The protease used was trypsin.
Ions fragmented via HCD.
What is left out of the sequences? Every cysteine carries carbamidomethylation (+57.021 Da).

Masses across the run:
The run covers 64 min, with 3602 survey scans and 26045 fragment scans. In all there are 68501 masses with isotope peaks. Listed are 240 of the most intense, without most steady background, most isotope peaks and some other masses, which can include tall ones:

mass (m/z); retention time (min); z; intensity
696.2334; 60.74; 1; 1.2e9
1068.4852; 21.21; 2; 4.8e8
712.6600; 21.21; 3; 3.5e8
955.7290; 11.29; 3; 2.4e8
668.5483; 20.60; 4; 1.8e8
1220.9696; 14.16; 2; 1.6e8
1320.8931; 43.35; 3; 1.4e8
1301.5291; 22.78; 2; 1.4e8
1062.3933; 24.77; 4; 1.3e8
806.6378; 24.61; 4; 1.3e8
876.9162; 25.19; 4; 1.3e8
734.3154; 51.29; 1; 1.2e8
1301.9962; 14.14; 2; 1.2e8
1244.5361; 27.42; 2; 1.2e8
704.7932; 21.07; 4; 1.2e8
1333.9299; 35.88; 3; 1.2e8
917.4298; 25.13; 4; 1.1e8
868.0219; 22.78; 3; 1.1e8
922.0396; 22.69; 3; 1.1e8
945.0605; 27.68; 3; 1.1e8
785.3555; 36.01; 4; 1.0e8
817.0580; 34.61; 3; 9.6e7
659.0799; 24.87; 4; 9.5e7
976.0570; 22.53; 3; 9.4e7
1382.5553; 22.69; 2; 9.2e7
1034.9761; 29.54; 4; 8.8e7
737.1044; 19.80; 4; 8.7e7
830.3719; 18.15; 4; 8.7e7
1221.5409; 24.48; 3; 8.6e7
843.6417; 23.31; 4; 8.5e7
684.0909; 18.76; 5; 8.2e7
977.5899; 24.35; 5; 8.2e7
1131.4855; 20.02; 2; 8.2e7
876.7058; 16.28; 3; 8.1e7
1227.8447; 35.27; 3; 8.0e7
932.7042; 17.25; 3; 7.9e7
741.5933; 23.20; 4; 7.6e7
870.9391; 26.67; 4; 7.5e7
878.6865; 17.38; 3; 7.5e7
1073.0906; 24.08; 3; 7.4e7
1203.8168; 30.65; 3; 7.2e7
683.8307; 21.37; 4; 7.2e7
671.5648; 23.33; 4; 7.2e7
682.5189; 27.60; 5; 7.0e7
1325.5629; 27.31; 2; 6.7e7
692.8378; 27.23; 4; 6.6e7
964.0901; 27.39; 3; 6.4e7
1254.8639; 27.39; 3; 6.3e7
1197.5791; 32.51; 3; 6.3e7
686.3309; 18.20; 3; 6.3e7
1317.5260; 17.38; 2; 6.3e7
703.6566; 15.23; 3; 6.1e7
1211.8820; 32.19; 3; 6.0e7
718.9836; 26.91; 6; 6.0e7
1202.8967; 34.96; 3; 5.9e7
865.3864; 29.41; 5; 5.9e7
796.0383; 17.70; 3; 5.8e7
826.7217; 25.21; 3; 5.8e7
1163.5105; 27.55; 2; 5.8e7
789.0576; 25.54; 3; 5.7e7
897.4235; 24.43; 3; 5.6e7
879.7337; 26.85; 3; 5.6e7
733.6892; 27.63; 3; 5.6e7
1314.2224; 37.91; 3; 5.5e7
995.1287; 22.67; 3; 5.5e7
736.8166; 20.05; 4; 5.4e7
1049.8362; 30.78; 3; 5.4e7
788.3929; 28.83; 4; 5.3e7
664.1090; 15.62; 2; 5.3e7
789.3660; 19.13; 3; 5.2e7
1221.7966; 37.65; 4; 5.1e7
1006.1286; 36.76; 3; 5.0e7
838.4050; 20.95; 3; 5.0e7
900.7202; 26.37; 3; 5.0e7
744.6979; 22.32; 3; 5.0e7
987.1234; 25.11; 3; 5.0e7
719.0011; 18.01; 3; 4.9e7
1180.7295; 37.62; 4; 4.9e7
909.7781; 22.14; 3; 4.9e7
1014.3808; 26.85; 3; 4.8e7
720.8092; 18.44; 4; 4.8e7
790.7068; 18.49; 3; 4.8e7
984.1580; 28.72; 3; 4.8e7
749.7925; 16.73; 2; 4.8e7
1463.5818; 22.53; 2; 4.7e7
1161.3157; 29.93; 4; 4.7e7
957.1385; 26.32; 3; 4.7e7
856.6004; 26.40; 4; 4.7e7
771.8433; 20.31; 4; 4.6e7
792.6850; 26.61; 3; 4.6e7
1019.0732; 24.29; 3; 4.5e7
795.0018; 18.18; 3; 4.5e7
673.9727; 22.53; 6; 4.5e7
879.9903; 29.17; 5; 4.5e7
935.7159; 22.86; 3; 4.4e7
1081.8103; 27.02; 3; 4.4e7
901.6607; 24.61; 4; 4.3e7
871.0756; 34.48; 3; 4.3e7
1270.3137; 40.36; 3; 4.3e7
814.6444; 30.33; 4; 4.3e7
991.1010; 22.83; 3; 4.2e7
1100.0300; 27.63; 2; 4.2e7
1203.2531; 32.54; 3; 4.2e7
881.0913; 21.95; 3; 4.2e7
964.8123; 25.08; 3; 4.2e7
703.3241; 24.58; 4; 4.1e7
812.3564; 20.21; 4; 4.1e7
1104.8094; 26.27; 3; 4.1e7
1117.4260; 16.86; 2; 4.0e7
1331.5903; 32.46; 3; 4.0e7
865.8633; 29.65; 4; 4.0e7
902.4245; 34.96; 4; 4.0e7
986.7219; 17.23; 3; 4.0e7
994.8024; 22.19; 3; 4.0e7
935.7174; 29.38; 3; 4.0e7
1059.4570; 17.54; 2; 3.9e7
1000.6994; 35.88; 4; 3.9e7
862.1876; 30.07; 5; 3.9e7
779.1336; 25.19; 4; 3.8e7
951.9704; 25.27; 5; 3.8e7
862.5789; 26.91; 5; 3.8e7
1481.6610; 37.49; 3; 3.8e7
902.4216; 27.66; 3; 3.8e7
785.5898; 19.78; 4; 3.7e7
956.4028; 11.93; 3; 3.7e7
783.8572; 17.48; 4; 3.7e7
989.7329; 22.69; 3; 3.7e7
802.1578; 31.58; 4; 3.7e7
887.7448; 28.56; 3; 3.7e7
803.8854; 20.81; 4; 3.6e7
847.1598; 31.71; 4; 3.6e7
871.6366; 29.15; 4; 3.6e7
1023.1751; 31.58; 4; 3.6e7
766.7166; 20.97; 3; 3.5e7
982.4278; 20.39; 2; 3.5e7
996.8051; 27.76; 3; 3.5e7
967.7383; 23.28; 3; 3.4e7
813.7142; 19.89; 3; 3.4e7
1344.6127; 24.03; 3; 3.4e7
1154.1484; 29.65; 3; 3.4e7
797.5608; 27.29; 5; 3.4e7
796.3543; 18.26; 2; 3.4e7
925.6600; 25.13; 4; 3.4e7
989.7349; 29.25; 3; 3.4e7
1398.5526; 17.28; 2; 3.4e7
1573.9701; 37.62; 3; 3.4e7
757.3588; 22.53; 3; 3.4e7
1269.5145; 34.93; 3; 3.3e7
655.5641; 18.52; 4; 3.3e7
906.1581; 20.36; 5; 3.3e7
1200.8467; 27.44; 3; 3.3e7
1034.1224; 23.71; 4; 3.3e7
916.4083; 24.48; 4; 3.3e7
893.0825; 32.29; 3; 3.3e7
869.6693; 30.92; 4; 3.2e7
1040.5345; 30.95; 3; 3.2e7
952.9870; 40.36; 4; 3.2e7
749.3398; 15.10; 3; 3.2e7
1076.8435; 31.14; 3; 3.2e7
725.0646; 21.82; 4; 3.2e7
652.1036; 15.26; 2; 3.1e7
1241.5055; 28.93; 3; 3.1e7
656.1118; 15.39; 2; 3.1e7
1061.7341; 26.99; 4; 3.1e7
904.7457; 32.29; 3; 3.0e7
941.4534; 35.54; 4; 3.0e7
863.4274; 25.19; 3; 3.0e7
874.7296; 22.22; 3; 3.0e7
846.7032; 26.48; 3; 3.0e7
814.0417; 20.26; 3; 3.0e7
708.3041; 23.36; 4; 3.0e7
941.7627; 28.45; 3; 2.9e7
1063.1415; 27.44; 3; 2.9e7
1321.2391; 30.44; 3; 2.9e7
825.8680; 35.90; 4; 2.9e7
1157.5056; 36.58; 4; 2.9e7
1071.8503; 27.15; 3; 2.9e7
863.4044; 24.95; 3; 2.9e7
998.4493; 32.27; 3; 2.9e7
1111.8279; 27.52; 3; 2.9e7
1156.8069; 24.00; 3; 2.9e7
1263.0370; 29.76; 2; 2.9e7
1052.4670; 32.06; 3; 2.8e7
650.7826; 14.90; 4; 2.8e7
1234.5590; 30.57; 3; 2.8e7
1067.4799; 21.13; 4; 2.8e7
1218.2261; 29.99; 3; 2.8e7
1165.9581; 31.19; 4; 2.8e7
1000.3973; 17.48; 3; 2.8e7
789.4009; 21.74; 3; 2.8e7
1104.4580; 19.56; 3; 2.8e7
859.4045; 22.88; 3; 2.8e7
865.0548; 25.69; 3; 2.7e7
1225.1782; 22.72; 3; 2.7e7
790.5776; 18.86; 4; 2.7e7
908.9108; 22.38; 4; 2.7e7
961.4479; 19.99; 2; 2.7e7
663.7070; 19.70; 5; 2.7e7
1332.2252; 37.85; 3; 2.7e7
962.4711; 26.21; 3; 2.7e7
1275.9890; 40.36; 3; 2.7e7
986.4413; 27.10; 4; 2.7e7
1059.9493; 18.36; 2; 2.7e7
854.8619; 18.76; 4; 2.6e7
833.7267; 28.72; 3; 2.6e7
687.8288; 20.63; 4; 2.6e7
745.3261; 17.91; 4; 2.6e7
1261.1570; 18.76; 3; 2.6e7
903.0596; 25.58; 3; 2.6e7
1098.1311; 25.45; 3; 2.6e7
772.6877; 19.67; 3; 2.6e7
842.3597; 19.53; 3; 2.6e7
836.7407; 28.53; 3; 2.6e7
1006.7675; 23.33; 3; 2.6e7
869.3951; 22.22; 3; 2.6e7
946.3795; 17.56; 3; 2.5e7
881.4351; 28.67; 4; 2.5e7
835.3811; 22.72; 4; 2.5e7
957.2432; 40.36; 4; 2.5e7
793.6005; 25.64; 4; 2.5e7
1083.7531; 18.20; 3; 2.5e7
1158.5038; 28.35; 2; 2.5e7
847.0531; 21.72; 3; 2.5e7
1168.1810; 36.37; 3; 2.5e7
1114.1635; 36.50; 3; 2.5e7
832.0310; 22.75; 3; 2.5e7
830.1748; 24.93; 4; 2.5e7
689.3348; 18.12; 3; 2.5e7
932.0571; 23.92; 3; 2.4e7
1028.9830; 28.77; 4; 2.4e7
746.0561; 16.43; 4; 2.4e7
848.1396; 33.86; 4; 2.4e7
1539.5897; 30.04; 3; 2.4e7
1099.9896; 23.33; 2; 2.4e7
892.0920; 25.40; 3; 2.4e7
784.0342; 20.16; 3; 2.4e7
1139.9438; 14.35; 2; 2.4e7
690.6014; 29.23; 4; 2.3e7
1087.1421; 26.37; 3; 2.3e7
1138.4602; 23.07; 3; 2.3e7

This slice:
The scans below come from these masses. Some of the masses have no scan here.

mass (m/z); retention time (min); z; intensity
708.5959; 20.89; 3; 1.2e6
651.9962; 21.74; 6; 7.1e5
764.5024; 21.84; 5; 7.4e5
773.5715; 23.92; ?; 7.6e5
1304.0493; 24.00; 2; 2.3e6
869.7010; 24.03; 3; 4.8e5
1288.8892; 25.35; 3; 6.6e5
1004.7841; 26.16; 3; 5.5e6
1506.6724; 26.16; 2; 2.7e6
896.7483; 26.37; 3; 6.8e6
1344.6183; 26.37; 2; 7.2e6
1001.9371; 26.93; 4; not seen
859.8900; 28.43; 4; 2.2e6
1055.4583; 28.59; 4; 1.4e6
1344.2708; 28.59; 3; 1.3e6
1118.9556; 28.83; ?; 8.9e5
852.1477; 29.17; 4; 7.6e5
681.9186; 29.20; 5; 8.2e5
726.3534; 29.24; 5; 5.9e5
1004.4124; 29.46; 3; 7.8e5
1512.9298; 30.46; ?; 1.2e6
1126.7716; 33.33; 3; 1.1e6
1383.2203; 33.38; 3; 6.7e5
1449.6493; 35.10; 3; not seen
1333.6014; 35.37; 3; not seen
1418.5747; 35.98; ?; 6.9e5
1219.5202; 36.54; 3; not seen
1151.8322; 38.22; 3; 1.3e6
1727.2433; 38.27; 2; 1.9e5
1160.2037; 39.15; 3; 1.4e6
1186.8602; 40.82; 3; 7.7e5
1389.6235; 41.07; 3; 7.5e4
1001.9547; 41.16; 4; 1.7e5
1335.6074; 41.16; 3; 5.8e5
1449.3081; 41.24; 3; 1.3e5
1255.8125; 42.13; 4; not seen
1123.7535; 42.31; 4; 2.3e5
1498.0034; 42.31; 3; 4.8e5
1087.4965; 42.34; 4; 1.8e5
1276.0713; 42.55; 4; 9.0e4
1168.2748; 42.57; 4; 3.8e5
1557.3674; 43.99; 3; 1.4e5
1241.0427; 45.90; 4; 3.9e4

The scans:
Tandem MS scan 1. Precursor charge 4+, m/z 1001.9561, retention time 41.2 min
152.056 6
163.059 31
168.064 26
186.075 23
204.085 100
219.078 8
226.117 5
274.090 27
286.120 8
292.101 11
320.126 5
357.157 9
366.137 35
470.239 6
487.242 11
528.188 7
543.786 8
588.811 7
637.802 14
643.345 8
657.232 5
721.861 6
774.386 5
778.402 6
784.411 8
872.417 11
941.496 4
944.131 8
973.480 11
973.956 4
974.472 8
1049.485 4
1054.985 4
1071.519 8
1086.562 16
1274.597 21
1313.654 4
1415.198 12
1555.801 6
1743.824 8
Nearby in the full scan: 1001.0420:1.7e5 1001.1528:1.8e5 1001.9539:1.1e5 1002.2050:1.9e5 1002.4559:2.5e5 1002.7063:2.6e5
Top candidate: M(ox)ATPLLMQALPMGALPQGPMQNATK with an N-glycan of about 1378 Da, composition not settled
Est. probability: 90%
Competing matches: -
Fragment matches:
oxonium HexNAc-2H2O: 168.064
oxonium HexNAc-H2O: 186.075
oxonium HexNAc: 204.085
b2: 219.078
internal PQ: 226.117
internal PMG: 286.120
b3: 320.126
internal PMQ: 357.157
oxonium HexHexNAc: 366.137
internal PMGAL: 470.239
oxonium Hex2HexNAc: 528.188
b6: 643.345
b7: 774.386
b9: 973.480
y9: 974.472
y10: 1071.519
b10: 1086.562
Y0++: 1313.654
Y1++: 1415.198
b15: 1555.801

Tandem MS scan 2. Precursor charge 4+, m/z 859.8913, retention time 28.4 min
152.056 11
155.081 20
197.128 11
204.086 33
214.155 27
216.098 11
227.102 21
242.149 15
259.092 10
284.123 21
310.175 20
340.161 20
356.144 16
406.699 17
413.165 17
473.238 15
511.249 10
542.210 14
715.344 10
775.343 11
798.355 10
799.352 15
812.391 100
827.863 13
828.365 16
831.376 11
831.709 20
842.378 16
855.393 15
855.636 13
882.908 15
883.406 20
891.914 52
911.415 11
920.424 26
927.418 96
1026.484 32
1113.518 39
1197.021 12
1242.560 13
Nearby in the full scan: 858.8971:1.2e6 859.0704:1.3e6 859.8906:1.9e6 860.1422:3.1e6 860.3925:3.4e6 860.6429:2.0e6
Top candidate: QLSQATAAATNHTTDN(deam)GVGPEEESVDPNQYYK
Est. probability: 55%
Competing matches: QLSQATAAATN(deam)HTTDNGVGPEEESVDPNQYYK [15%]
Fragment matches (first sequence):
internal GP: 155.081
a2: 214.155
internal SQ: 216.098
internal PE: 227.102
b2: 242.149
internal EE: 259.092
internal GPE: 284.123
y2: 310.175
internal HTT: 340.161
internal PEE: 356.144
y6++: 406.699
internal GPEE: 413.165
y3: 473.238
b5-NH3: 511.249
y5: 715.344
y13++: 799.352
y6: 812.391
y14++: 827.863
y14++ iso1: 828.365
b17++: 842.378
precursor-H2O++++: 855.393
precursor-NH3++++: 855.636
b18-H2O++: 882.908
b18-NH3++: 883.406
b18++: 891.914
b19-H2O++: 911.415
b19++: 920.424
y7: 927.418
y8: 1026.484
y9: 1113.518
b24-H2O++: 1197.021
y10: 1242.560

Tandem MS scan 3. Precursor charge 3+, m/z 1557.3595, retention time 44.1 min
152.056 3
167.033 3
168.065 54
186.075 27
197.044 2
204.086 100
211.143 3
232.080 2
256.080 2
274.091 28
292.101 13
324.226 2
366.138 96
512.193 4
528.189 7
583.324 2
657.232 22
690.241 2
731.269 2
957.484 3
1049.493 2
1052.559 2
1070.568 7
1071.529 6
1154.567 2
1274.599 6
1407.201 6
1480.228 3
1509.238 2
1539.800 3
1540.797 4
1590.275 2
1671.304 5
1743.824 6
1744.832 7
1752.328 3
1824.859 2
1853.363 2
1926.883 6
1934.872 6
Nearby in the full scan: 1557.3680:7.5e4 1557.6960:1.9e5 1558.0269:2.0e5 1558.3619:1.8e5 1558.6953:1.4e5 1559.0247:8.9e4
Top candidate: no reliable match

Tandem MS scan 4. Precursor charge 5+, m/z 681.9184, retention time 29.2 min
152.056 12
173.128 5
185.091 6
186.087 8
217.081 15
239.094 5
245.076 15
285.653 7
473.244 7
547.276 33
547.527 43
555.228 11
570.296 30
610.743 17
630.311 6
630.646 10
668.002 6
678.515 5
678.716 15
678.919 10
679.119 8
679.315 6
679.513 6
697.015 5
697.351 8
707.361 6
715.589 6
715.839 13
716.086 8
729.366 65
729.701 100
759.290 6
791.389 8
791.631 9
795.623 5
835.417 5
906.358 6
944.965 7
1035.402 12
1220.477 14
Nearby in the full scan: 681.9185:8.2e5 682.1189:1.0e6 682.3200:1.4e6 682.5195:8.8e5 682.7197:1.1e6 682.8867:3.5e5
Top candidate: DEYVHDFEGQPSLSTEGHSIQTIQHPPSNR
Est. probability: 90%
Competing matches: -
Fragment matches:
internal PS: 185.091
internal GQ: 186.087
a2: 217.081
b2: 245.076
y5++: 285.653
y4: 473.244
y5: 570.296
b10++: 610.743
y17+++: 630.311
y17+++ iso1: 630.646
y18+++: 668.002
precursor-NH3^5: 678.515
precursor-NH3^5 iso1: 678.716
precursor-NH3^5 iso2: 678.919
precursor-NH3^5 iso3: 679.119
y19+++: 697.015
y19+++ iso1: 697.351
y6: 707.361
y20+++: 729.366
y20+++ iso1: 729.701
b6: 759.290
y7: 835.417
b7: 906.358
y17++: 944.965
b8: 1035.402
b10: 1220.477

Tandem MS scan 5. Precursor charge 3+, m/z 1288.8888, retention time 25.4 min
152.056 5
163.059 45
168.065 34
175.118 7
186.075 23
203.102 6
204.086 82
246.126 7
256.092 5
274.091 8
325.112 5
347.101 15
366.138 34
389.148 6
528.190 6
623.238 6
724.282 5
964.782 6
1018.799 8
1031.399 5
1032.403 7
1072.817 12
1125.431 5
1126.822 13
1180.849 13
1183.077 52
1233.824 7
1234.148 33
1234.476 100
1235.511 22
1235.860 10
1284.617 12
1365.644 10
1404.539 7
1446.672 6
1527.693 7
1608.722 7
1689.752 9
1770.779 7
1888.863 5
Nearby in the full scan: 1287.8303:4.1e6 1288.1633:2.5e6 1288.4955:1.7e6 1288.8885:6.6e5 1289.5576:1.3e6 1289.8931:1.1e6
Top candidate: no reliable match

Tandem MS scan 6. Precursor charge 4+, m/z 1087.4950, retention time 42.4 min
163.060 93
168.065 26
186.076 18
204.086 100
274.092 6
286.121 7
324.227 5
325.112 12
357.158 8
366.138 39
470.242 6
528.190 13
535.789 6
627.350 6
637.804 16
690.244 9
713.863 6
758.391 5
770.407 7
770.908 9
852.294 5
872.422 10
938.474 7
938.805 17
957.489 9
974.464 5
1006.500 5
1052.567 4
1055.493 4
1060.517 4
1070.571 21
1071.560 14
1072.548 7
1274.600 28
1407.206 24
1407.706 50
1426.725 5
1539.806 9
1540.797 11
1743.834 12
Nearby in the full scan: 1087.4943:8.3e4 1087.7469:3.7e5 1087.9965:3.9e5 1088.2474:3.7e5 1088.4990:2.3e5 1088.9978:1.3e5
Top candidate: unknown

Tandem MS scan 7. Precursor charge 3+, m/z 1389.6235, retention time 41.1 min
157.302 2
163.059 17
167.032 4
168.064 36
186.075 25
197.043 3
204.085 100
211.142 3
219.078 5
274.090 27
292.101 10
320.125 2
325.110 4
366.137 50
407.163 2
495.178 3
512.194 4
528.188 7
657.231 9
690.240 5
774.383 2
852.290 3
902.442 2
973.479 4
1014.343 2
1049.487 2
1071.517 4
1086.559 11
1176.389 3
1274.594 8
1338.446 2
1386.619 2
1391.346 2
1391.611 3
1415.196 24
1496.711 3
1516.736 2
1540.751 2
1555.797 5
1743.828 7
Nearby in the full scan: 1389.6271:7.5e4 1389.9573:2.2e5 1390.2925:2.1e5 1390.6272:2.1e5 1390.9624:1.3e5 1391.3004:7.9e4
Top candidate: M(ox)ATPLLMQALPMGALPQGPMQNATK carrying about 1541 Da of N-glycan of unsettled composition
Est. probability: 90%
Competing matches: -
Fragment matches:
oxonium HexNAc-2H2O: 168.064
oxonium HexNAc-H2O: 186.075
oxonium HexNAc: 204.085
internal PL: 211.142
b2: 219.078
b3: 320.125
oxonium HexHexNAc: 366.137
oxonium Hex2HexNAc: 528.188
b7: 774.383
b8: 902.442
b9: 973.479
y10: 1071.517
b10: 1086.559
Y1++: 1415.196
Y2++: 1516.736
y15: 1540.751
b15: 1555.797

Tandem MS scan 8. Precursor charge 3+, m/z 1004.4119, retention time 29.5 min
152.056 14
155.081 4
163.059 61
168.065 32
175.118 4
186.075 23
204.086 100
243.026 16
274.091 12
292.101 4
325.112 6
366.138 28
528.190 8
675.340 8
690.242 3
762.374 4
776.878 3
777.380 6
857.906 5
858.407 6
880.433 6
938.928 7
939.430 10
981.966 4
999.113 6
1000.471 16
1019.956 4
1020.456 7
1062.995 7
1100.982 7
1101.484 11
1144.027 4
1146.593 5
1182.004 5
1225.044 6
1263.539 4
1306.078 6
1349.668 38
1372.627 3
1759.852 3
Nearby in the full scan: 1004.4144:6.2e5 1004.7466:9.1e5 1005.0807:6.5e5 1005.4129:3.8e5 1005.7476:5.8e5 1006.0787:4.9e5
Top candidate: unknown

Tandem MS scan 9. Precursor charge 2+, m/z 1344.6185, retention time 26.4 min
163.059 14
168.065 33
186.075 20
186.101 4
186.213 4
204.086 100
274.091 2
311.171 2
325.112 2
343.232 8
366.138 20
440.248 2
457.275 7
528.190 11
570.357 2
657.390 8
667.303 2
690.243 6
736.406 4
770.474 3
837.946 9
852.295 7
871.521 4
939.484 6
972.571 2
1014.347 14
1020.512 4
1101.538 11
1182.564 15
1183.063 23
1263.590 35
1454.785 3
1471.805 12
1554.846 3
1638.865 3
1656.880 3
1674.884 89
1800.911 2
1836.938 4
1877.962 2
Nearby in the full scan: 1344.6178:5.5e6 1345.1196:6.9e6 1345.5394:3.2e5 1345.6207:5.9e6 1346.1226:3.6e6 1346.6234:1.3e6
Top candidate: LSQGNTTLSINPVK with an N-glycan of about 1216 Da, composition not settled
Est. probability: 90%
Competing matches: -
Fragment matches:
oxonium HexNAc-2H2O: 168.065
oxonium HexNAc-H2O: 186.075
oxonium HexNAc: 204.086
b3-H2O: 311.171
y3: 343.232
oxonium HexHexNAc: 366.138
y4-NH3: 440.248
y4: 457.275
oxonium Hex2HexNAc: 528.190
y5: 570.357
y6: 657.390
Y0++: 736.406
y7: 770.474
Y1++: 837.946
y8: 871.521
Y2++: 939.484
y9: 972.571
Y3++: 1020.512
Y4++: 1101.538
Y5++: 1182.564
Y5++ iso1: 1183.063
Y0: 1471.805
Y1: 1674.884
Y2: 1877.962

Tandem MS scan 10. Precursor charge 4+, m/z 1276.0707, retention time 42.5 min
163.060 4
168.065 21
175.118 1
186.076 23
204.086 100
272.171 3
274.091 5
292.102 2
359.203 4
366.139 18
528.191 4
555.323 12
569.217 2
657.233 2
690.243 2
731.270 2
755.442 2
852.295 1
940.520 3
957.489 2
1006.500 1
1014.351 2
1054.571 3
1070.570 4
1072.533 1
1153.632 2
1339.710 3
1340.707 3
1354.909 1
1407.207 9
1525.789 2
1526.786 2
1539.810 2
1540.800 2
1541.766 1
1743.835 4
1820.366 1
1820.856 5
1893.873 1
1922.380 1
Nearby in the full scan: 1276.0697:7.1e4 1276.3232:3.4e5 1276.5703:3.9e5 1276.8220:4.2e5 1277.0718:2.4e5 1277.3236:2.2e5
Top candidate: no reliable match

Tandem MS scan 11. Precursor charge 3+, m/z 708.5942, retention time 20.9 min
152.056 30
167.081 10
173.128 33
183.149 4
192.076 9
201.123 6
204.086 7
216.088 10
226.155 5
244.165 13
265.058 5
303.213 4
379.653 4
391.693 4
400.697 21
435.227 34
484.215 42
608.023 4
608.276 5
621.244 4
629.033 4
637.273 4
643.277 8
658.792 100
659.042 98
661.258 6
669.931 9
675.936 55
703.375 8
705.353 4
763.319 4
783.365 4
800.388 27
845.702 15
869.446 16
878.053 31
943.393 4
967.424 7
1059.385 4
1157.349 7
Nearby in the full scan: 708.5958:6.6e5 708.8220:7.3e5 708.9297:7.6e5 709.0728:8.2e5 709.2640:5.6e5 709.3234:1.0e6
Top candidate: TS(ph)SKES(ph)S(ph)PIPS(ph)PTSDRK
Est. probability: 10%
Competing matches: TSS(ph)KES(ph)S(ph)PIPS(ph)PTSDRK [10%]; T(ph)SSKES(ph)S(ph)PIPS(ph)PTSDRK [10%]; TS(ph)S(ph)KESS(ph)PIPS(ph)PTSDRK [5%]
Fragment matches (first sequence):
y2: 303.213
y8-H3PO4++: 435.227
y8++: 484.215
precursor-H3PO4+++: 675.936
y6: 703.375
y8-H3PO4: 869.446
y8: 967.424
b9-H3PO4: 1059.385
b9: 1157.349

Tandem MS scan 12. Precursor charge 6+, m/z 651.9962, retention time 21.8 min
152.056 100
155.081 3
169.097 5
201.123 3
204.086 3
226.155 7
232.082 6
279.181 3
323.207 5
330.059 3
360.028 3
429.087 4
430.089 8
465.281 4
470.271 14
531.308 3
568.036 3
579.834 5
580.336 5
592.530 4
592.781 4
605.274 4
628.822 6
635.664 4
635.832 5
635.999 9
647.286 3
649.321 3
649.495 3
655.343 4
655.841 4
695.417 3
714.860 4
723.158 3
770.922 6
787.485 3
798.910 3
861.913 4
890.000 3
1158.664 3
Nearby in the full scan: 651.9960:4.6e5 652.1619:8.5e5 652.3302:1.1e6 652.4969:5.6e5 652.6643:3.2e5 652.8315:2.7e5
Top candidate: KPAPAPPKPGNPPPGHPGGQSSSGTSQHPPSLS(ph)PKPPTR
Est. probability: 45%
Competing matches: KPAPAPPKPGNPPPGHPGGQSSSGTSQHPPS(ph)LSPKPPTR [15%]
Fragment matches (first sequence):
b2: 226.155
b3-H2O: 279.181
internal PPK: 323.207
b5: 465.281
y4: 470.271
y10-H3PO4++: 531.308
y11-H3PO4++: 579.834
y11-H3PO4++ iso1: 580.336
y11++: 628.822
precursor-H3PO4^6: 635.664
precursor-H3PO4^6 iso1: 635.832
precursor-H3PO4^6 iso2: 635.999
y6: 695.417
b16++: 770.922
b8: 787.485
y11-H3PO4: 1158.664

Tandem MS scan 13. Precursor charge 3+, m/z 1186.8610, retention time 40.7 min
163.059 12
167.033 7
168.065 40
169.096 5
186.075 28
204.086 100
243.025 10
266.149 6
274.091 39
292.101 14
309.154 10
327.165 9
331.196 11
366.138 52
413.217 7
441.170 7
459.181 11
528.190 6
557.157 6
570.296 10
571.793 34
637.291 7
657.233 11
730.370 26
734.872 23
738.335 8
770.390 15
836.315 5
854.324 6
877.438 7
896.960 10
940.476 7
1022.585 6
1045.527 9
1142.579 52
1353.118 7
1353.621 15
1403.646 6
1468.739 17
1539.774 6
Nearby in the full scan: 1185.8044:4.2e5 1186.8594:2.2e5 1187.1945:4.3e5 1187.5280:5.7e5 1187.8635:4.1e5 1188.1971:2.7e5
Top candidate: SSS(ph)SQPVTPVS(ph)PVWS(ph)PGVAPTQPPAFPTSNPSK
Est. probability: 55%
Competing matches: S(ph)SSSQPVT(ph)PVS(ph)PVWSPGVAPTQPPAFPTSNPSK [15%]; SSSS(ph)QPVT(ph)PVS(ph)PVWSPGVAPTQPPAFPTSNPSK [5%]; SS(ph)SSQPVT(ph)PVS(ph)PVWSPGVAPTQPPAFPTSNPSK [5%]
Fragment matches (first sequence):
internal PPA: 266.149
internal PTQ-H2O: 309.154
internal PTQ: 327.165
y3: 331.196
internal PPAF: 413.217
b5-H3PO4: 459.181
b5: 557.157
y11++: 571.793
y7: 730.370
y14++: 734.872
y15++: 770.390
b8-H2O: 836.315
b8: 854.324
y8: 877.438
y18++: 896.960
y10: 1045.527
y11: 1142.579
y25++: 1353.118
y25++ iso1: 1353.621
y26++: 1403.646
y14: 1468.739
y15: 1539.774

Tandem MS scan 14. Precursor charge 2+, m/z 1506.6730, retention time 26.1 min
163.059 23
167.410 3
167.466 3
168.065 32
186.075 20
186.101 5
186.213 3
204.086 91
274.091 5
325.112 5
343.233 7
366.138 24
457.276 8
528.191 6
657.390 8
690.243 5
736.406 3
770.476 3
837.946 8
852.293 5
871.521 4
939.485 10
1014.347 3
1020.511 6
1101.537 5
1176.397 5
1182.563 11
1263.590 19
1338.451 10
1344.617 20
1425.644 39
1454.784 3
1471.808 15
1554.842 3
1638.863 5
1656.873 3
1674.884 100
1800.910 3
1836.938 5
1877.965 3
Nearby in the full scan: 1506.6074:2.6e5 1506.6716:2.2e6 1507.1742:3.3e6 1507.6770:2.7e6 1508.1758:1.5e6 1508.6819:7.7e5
Top candidate: LSQGNTTLSINPVK carrying about 1541 Da of N-glycan of unsettled composition
Est. probability: 90%
Competing matches: -
Fragment matches:
oxonium HexNAc-2H2O: 168.065
oxonium HexNAc-H2O: 186.075
oxonium HexNAc: 204.086
y3: 343.233
oxonium HexHexNAc: 366.138
y4: 457.276
oxonium Hex2HexNAc: 528.191
y6: 657.390
Y0++: 736.406
y7: 770.476
Y1++: 837.946
y8: 871.521
Y2++: 939.485
Y3++: 1020.511
Y4++: 1101.537
Y5++: 1182.563
Y0: 1471.808
Y1: 1674.884
Y2: 1877.965

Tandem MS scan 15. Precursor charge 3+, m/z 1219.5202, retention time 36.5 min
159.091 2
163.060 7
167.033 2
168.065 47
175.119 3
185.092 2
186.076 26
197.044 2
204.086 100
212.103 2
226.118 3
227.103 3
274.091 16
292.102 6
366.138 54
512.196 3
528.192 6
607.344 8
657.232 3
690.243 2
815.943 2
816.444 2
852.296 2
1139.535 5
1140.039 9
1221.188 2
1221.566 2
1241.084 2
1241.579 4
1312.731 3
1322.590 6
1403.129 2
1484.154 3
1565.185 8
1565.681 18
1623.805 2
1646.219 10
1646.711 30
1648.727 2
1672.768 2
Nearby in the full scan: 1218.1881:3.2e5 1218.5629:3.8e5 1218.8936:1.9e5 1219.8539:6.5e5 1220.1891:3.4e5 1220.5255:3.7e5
Top candidate: no reliable match

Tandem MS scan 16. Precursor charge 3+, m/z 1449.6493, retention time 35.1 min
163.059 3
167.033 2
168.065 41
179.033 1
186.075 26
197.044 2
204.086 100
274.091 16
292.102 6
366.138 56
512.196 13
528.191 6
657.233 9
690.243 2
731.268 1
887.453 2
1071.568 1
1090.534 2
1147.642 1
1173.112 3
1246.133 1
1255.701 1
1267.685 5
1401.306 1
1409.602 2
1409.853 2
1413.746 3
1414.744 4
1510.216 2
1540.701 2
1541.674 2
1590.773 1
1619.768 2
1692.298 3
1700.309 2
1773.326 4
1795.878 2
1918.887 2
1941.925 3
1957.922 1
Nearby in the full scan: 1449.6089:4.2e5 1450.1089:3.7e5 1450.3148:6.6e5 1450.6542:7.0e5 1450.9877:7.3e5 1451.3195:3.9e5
Top candidate: no confident match

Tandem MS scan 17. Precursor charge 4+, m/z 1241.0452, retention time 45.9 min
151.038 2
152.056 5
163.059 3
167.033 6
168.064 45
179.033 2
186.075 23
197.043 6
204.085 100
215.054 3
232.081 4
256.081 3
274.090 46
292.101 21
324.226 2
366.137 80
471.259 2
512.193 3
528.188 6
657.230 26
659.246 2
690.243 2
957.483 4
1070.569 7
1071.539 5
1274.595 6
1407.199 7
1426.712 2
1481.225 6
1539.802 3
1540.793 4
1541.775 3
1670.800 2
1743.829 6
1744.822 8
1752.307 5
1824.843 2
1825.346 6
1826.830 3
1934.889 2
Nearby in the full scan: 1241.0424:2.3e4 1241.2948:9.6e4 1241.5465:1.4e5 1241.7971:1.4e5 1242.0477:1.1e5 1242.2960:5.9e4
Top candidate: no confident match

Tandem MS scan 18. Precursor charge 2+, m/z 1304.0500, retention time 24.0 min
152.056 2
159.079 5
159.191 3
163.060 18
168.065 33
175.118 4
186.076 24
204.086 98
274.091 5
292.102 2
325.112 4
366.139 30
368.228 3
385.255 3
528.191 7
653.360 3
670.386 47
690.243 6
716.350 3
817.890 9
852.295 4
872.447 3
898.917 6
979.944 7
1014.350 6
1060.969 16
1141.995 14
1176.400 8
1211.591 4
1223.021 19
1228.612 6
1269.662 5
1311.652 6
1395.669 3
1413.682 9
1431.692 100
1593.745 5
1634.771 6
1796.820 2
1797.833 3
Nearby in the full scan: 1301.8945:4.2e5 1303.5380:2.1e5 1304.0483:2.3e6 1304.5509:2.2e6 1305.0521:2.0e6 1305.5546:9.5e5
Top candidate: ENISDPTSPLR with an N-glycan of about 1378 Da, composition not settled
Est. probability: 90%
Competing matches: -
Fragment matches:
oxonium HexNAc-2H2O: 168.065
y1: 175.118
oxonium HexNAc-H2O: 186.076
oxonium HexNAc: 204.086
oxonium HexHexNAc: 366.139
y3-NH3: 368.228
y3: 385.255
oxonium Hex2HexNAc: 528.191
y6-NH3: 653.360
y6: 670.386
Y1++: 716.350
Y2++: 817.890
y8: 872.447
Y3++: 898.917
Y4++: 979.944
Y5++: 1060.969
Y0: 1228.612
Y1: 1431.692
Y2: 1634.771
Y3: 1796.820
Y3 iso1: 1797.833

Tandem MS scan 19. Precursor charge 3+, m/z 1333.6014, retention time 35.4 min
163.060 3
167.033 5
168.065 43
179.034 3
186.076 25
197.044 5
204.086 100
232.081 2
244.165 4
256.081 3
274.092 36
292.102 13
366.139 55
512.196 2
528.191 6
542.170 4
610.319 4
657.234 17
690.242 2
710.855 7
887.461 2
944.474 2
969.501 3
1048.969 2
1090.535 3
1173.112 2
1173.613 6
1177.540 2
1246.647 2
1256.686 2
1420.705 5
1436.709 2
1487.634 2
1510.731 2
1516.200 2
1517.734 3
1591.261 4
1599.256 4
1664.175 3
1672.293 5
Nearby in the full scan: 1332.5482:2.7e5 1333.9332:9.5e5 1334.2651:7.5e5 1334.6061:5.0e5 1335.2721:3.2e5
Top candidate: unknown

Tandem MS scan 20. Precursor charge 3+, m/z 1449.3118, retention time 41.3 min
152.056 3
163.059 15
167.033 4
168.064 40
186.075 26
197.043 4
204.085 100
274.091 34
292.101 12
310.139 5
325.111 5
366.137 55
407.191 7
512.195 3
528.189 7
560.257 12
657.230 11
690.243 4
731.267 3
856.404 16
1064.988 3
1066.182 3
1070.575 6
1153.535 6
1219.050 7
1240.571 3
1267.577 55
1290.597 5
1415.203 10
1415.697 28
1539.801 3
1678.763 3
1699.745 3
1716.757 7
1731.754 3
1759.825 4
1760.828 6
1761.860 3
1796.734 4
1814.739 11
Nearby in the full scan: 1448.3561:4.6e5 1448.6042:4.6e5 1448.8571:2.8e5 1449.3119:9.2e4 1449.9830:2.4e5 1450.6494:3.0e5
Top candidate: not identified

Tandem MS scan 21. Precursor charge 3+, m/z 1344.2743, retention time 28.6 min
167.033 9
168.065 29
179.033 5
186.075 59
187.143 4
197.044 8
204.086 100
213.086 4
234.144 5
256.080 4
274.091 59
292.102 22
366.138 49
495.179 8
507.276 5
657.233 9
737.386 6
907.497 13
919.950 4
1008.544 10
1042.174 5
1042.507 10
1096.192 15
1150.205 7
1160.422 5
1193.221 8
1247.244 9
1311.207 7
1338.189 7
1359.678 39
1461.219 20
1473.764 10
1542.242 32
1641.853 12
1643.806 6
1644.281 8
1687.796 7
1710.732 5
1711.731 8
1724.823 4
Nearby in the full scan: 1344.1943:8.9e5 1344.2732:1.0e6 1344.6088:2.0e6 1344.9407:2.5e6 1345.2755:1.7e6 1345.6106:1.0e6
Top candidate: none found

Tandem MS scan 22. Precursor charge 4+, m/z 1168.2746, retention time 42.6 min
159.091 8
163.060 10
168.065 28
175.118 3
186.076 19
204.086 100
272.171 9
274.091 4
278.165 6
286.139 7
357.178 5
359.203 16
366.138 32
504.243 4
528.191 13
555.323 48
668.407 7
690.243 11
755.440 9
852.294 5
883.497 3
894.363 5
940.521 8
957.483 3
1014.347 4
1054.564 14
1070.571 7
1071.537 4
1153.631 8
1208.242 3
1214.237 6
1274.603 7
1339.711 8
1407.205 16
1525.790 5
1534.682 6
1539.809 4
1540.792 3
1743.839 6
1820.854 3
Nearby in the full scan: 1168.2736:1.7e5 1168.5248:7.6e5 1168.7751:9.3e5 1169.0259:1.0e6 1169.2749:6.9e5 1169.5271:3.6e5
Top candidate: not identified

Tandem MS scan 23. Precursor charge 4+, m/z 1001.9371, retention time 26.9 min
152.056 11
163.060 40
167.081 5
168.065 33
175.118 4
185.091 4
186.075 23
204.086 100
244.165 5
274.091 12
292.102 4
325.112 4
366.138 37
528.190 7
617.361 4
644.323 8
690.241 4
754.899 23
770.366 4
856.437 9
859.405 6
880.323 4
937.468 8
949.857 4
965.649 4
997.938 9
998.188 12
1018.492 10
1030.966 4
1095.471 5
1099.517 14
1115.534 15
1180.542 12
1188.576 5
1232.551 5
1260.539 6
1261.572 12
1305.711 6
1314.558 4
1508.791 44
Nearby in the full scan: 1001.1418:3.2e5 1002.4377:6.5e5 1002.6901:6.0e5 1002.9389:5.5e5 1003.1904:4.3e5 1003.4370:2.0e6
Top candidate: (pyro)-QM(ox)NENSVTHCSENNMPSSDLADEKVETVSQPSESPK
Est. probability: 30%
Competing matches: (pyro)-QMNENSVTHCSENNM(ox)PSSDLADEKVETVSQPSESPK [30%]
Fragment matches (first sequence):
y2: 244.165
y6: 644.323
y8: 859.405
y21++: 1115.534
y11: 1188.576

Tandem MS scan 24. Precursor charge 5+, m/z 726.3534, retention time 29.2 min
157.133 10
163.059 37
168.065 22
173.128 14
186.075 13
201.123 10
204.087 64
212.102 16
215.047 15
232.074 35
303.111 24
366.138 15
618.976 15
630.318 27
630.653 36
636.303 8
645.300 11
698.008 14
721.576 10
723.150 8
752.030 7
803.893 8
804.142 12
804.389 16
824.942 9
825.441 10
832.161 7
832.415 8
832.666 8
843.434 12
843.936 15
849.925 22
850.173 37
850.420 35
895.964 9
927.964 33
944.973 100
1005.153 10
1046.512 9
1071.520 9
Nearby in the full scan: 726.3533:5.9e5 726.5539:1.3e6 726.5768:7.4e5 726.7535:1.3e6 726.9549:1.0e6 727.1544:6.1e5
Top candidate: ACALSIEESCRPGDKVPPIKPNAGEESVM(ox)NLDK
Est. probability: 60%
Competing matches: -
Fragment matches:
b2: 232.074
b3: 303.111
y17+++: 618.976
y5: 636.303
y7-H2O: 804.389
y17-CH4SO++: 895.964
y17++: 927.964
y29+++: 1071.520

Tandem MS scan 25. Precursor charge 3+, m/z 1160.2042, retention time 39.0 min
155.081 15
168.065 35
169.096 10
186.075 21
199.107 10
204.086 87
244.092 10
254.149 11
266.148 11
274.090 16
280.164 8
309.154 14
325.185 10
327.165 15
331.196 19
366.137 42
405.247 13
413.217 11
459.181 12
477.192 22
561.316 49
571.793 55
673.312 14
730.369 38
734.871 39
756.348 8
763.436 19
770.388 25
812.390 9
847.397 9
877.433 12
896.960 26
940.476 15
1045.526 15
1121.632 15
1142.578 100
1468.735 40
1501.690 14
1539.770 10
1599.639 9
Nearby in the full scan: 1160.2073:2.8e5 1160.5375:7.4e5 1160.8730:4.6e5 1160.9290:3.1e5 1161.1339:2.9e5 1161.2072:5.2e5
Top candidate: SSSSQPVT(ph)PVS(ph)PVWSPGVAPTQPPAFPTSNPSK
Est. probability: 70%
Competing matches: SSSSQPVTPVS(ph)PVWS(ph)PGVAPTQPPAFPTSNPSK [10%]
Fragment matches (first sequence):
internal PG: 155.081
internal AP: 169.096
internal PT: 199.107
b3-H2O: 244.092
internal PGV: 254.149
internal PPA: 266.148
internal PTQ-H2O: 309.154
internal QPV: 325.185
internal PTQ: 327.165
y3: 331.196
internal PPAF: 413.217
b5-H2O: 459.181
b5: 477.192
y11++: 571.793
b7: 673.312
y7: 730.369
y14++: 734.871
b8-H3PO4: 756.348
y15++: 770.388
y8: 877.433
y18++: 896.960
y19++: 940.476
y10: 1045.526
y11: 1142.578
y14: 1468.735
y28++: 1501.690
y15: 1539.770
b14: 1599.639

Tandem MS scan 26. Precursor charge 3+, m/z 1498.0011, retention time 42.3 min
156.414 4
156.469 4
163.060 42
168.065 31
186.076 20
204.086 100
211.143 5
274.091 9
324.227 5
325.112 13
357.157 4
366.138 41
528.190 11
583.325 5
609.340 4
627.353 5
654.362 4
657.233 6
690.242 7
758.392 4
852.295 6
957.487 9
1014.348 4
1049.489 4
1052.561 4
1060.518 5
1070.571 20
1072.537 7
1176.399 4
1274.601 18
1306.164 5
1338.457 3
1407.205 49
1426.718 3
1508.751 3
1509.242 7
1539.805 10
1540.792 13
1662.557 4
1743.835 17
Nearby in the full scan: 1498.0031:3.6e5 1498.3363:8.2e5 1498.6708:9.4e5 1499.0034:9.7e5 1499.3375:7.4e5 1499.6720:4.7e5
Top candidate: MATPLLMQALPMGALPQGPMQNATK with an N-glycan of about 1882 Da, composition not settled
Est. probability: 90%
Competing matches: -
Fragment matches:
oxonium HexNAc-2H2O: 168.065
oxonium HexNAc-H2O: 186.076
oxonium HexNAc: 204.086
internal PL: 211.143
oxonium NeuAc-H2O: 274.091
internal PLL: 324.227
internal PMQ: 357.157
oxonium HexHexNAc: 366.138
oxonium Hex2HexNAc: 528.190
internal PLLMQ: 583.325
b6-H2O: 609.340
b6: 627.353
internal PLLMQA: 654.362
oxonium HexHexNAcNeuAc: 657.233
b7: 758.392
b9: 957.487
b10-H2O: 1052.561
b10: 1070.571
Y1++: 1407.205
b14: 1426.718
Y2++: 1508.751
Y2++ iso1: 1509.242
b15: 1539.805

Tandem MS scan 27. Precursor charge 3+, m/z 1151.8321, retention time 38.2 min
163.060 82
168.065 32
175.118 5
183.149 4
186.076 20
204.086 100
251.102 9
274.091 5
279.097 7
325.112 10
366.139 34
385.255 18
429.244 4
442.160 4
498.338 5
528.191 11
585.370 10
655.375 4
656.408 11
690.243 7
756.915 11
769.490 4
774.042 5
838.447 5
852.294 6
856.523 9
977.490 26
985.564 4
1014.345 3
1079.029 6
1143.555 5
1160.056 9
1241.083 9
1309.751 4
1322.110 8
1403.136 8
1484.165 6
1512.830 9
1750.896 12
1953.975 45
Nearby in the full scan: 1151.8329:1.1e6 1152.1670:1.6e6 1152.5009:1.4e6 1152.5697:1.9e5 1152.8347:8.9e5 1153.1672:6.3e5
Top candidate: DYYPINESLASLPLR plus an N-glycan near 1703 Da; its composition is open
Est. probability: 90%
Competing matches: -
Fragment matches:
oxonium HexNAc-2H2O: 168.065
y1: 175.118
oxonium HexNAc-H2O: 186.076
oxonium HexNAc: 204.086
a2: 251.102
b2: 279.097
oxonium HexHexNAc: 366.139
y3: 385.255
b3: 442.160
y4: 498.338
oxonium Hex2HexNAc: 528.191
y5: 585.370
y12++: 655.375
y6: 656.408
y7: 769.490
y8: 856.523
Y1++: 977.490
y9: 985.564
Y2++: 1079.029
Y3++: 1160.056
Y4++: 1241.083
y12: 1309.751
Y5++: 1322.110
Y0: 1750.896
Y1: 1953.975

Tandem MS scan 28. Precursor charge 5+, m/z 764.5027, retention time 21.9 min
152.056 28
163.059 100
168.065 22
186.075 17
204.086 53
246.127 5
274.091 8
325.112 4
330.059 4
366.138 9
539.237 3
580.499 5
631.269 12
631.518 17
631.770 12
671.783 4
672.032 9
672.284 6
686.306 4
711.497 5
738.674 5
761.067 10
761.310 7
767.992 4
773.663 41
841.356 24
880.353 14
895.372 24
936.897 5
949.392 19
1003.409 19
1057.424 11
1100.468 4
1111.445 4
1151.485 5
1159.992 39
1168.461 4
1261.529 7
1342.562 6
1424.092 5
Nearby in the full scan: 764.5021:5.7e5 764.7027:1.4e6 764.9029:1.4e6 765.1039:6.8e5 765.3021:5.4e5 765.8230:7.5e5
Top candidate: no reliable match

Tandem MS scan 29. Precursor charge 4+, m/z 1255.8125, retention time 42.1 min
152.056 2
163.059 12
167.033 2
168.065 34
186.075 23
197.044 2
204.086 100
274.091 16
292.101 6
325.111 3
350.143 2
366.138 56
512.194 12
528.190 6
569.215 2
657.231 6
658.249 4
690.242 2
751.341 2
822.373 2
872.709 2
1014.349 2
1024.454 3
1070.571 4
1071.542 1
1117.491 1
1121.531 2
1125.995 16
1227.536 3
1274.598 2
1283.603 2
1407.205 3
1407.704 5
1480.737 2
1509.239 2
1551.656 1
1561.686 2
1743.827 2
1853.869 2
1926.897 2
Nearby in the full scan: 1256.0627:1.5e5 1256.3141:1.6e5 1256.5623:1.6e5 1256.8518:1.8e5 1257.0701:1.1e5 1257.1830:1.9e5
Top candidate: not identified

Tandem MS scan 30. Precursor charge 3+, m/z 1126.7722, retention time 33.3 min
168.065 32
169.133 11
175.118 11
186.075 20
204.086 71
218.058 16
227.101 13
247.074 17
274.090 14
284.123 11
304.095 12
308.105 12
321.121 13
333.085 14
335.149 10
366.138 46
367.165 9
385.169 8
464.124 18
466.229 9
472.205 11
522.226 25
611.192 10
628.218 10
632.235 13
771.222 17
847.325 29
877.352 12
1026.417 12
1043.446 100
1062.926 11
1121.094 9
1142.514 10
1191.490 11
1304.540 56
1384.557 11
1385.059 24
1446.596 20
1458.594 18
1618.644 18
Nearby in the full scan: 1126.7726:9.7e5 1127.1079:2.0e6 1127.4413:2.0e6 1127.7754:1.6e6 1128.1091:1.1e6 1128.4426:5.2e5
Top candidate: MDGCFCPEGTVYDDIGDSGCVPVSQCHCR
Est. probability: 99%
Competing matches: -
Fragment matches:
y1: 175.118
internal GC: 218.058
internal PE: 227.101
b2: 247.074
internal PEG: 284.123
b3: 304.095
y4-NH3++: 308.105
internal DGC: 333.085
y2: 335.149
internal PEGT: 385.169
b4: 464.124
y3: 472.205
y8++: 522.226
b5: 611.192
y4: 632.235
b6: 771.222
y6: 847.325
y8-NH3: 1026.417
y8: 1043.446
y18++: 1062.926
precursor-NH3+++: 1121.094
y9: 1142.514
y21++: 1191.490
y23++: 1304.540
y24++: 1384.557
y24++ iso1: 1385.059
y12: 1446.596
y14: 1618.644

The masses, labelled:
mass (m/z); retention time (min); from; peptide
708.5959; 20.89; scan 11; TS(ph)SKES(ph)S(ph)PIPS(ph)PTSDRK (only a guess)
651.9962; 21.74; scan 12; KPAPAPPKPGNPPPGHPGGQSSSGTSQHPPSLS(ph)PKPPTR (only a guess)
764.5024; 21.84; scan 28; unknown
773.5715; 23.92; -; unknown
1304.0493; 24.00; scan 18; ENISDPTSPLR with an N-glycan of about 1378 Da, composition not settled
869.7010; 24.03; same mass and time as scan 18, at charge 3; ENISDPTSPLR carrying about 1378 Da of N-glycan of unsettled composition
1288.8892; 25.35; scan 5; unknown
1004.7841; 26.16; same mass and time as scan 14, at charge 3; LSQGNTTLSINPVK, glycosylated (about 1541 Da of glycan, composition uncertain)
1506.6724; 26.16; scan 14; LSQGNTTLSINPVK carrying about 1541 Da of N-glycan of unsettled composition
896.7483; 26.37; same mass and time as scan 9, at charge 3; LSQGNTTLSINPVK with an N-glycan of about 1216 Da, composition not settled
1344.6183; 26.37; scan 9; LSQGNTTLSINPVK carrying about 1216 Da of N-glycan of unsettled composition
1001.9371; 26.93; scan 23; (pyro)-QM(ox)NENSVTHCSENNMPSSDLADEKVETVSQPSESPK (only a guess)
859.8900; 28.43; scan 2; QLSQATAAATNHTTDN(deam)GVGPEEESVDPNQYYK (uncertain)
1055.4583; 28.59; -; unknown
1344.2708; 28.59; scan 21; unknown
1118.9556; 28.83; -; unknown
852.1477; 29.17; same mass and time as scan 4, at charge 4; DEYVHDFEGQPSLSTEGHSIQTIQHPPSNR
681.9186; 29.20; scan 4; DEYVHDFEGQPSLSTEGHSIQTIQHPPSNR
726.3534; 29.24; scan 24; ACALSIEESCRPGDKVPPIKPNAGEESVM(ox)NLDK (uncertain)
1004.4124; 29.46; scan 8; unknown
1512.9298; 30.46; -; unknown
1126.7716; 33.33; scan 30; MDGCFCPEGTVYDDIGDSGCVPVSQCHCR
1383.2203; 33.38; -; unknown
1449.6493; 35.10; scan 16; unknown
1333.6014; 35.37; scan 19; unknown
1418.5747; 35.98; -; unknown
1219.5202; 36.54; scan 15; unknown
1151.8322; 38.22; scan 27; DYYPINESLASLPLR, glycosylated (about 1703 Da of glycan, composition uncertain)
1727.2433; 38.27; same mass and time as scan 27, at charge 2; DYYPINESLASLPLR plus an N-glycan near 1703 Da; its composition is open
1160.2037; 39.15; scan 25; SSSSQPVT(ph)PVS(ph)PVWSPGVAPTQPPAFPTSNPSK (uncertain)
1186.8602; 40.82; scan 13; SSS(ph)SQPVTPVS(ph)PVWS(ph)PGVAPTQPPAFPTSNPSK (uncertain)
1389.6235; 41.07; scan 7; M(ox)ATPLLMQALPMGALPQGPMQNATK carrying about 1541 Da of N-glycan of unsettled composition
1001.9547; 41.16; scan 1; M(ox)ATPLLMQALPMGALPQGPMQNATK plus an N-glycan near 1378 Da; its composition is open
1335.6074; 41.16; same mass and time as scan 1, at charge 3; M(ox)ATPLLMQALPMGALPQGPMQNATK plus an N-glycan near 1378 Da; its composition is open
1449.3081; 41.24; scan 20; unknown
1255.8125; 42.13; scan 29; unknown
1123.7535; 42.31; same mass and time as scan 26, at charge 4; MATPLLMQALPMGALPQGPMQNATK with an N-glycan of about 1882 Da, composition not settled
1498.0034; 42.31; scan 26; MATPLLMQALPMGALPQGPMQNATK, glycosylated (about 1882 Da of glycan, composition uncertain)
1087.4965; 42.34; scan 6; unknown
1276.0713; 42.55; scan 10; unknown
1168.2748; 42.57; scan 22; unknown
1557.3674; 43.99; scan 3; unknown
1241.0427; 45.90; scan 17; unknown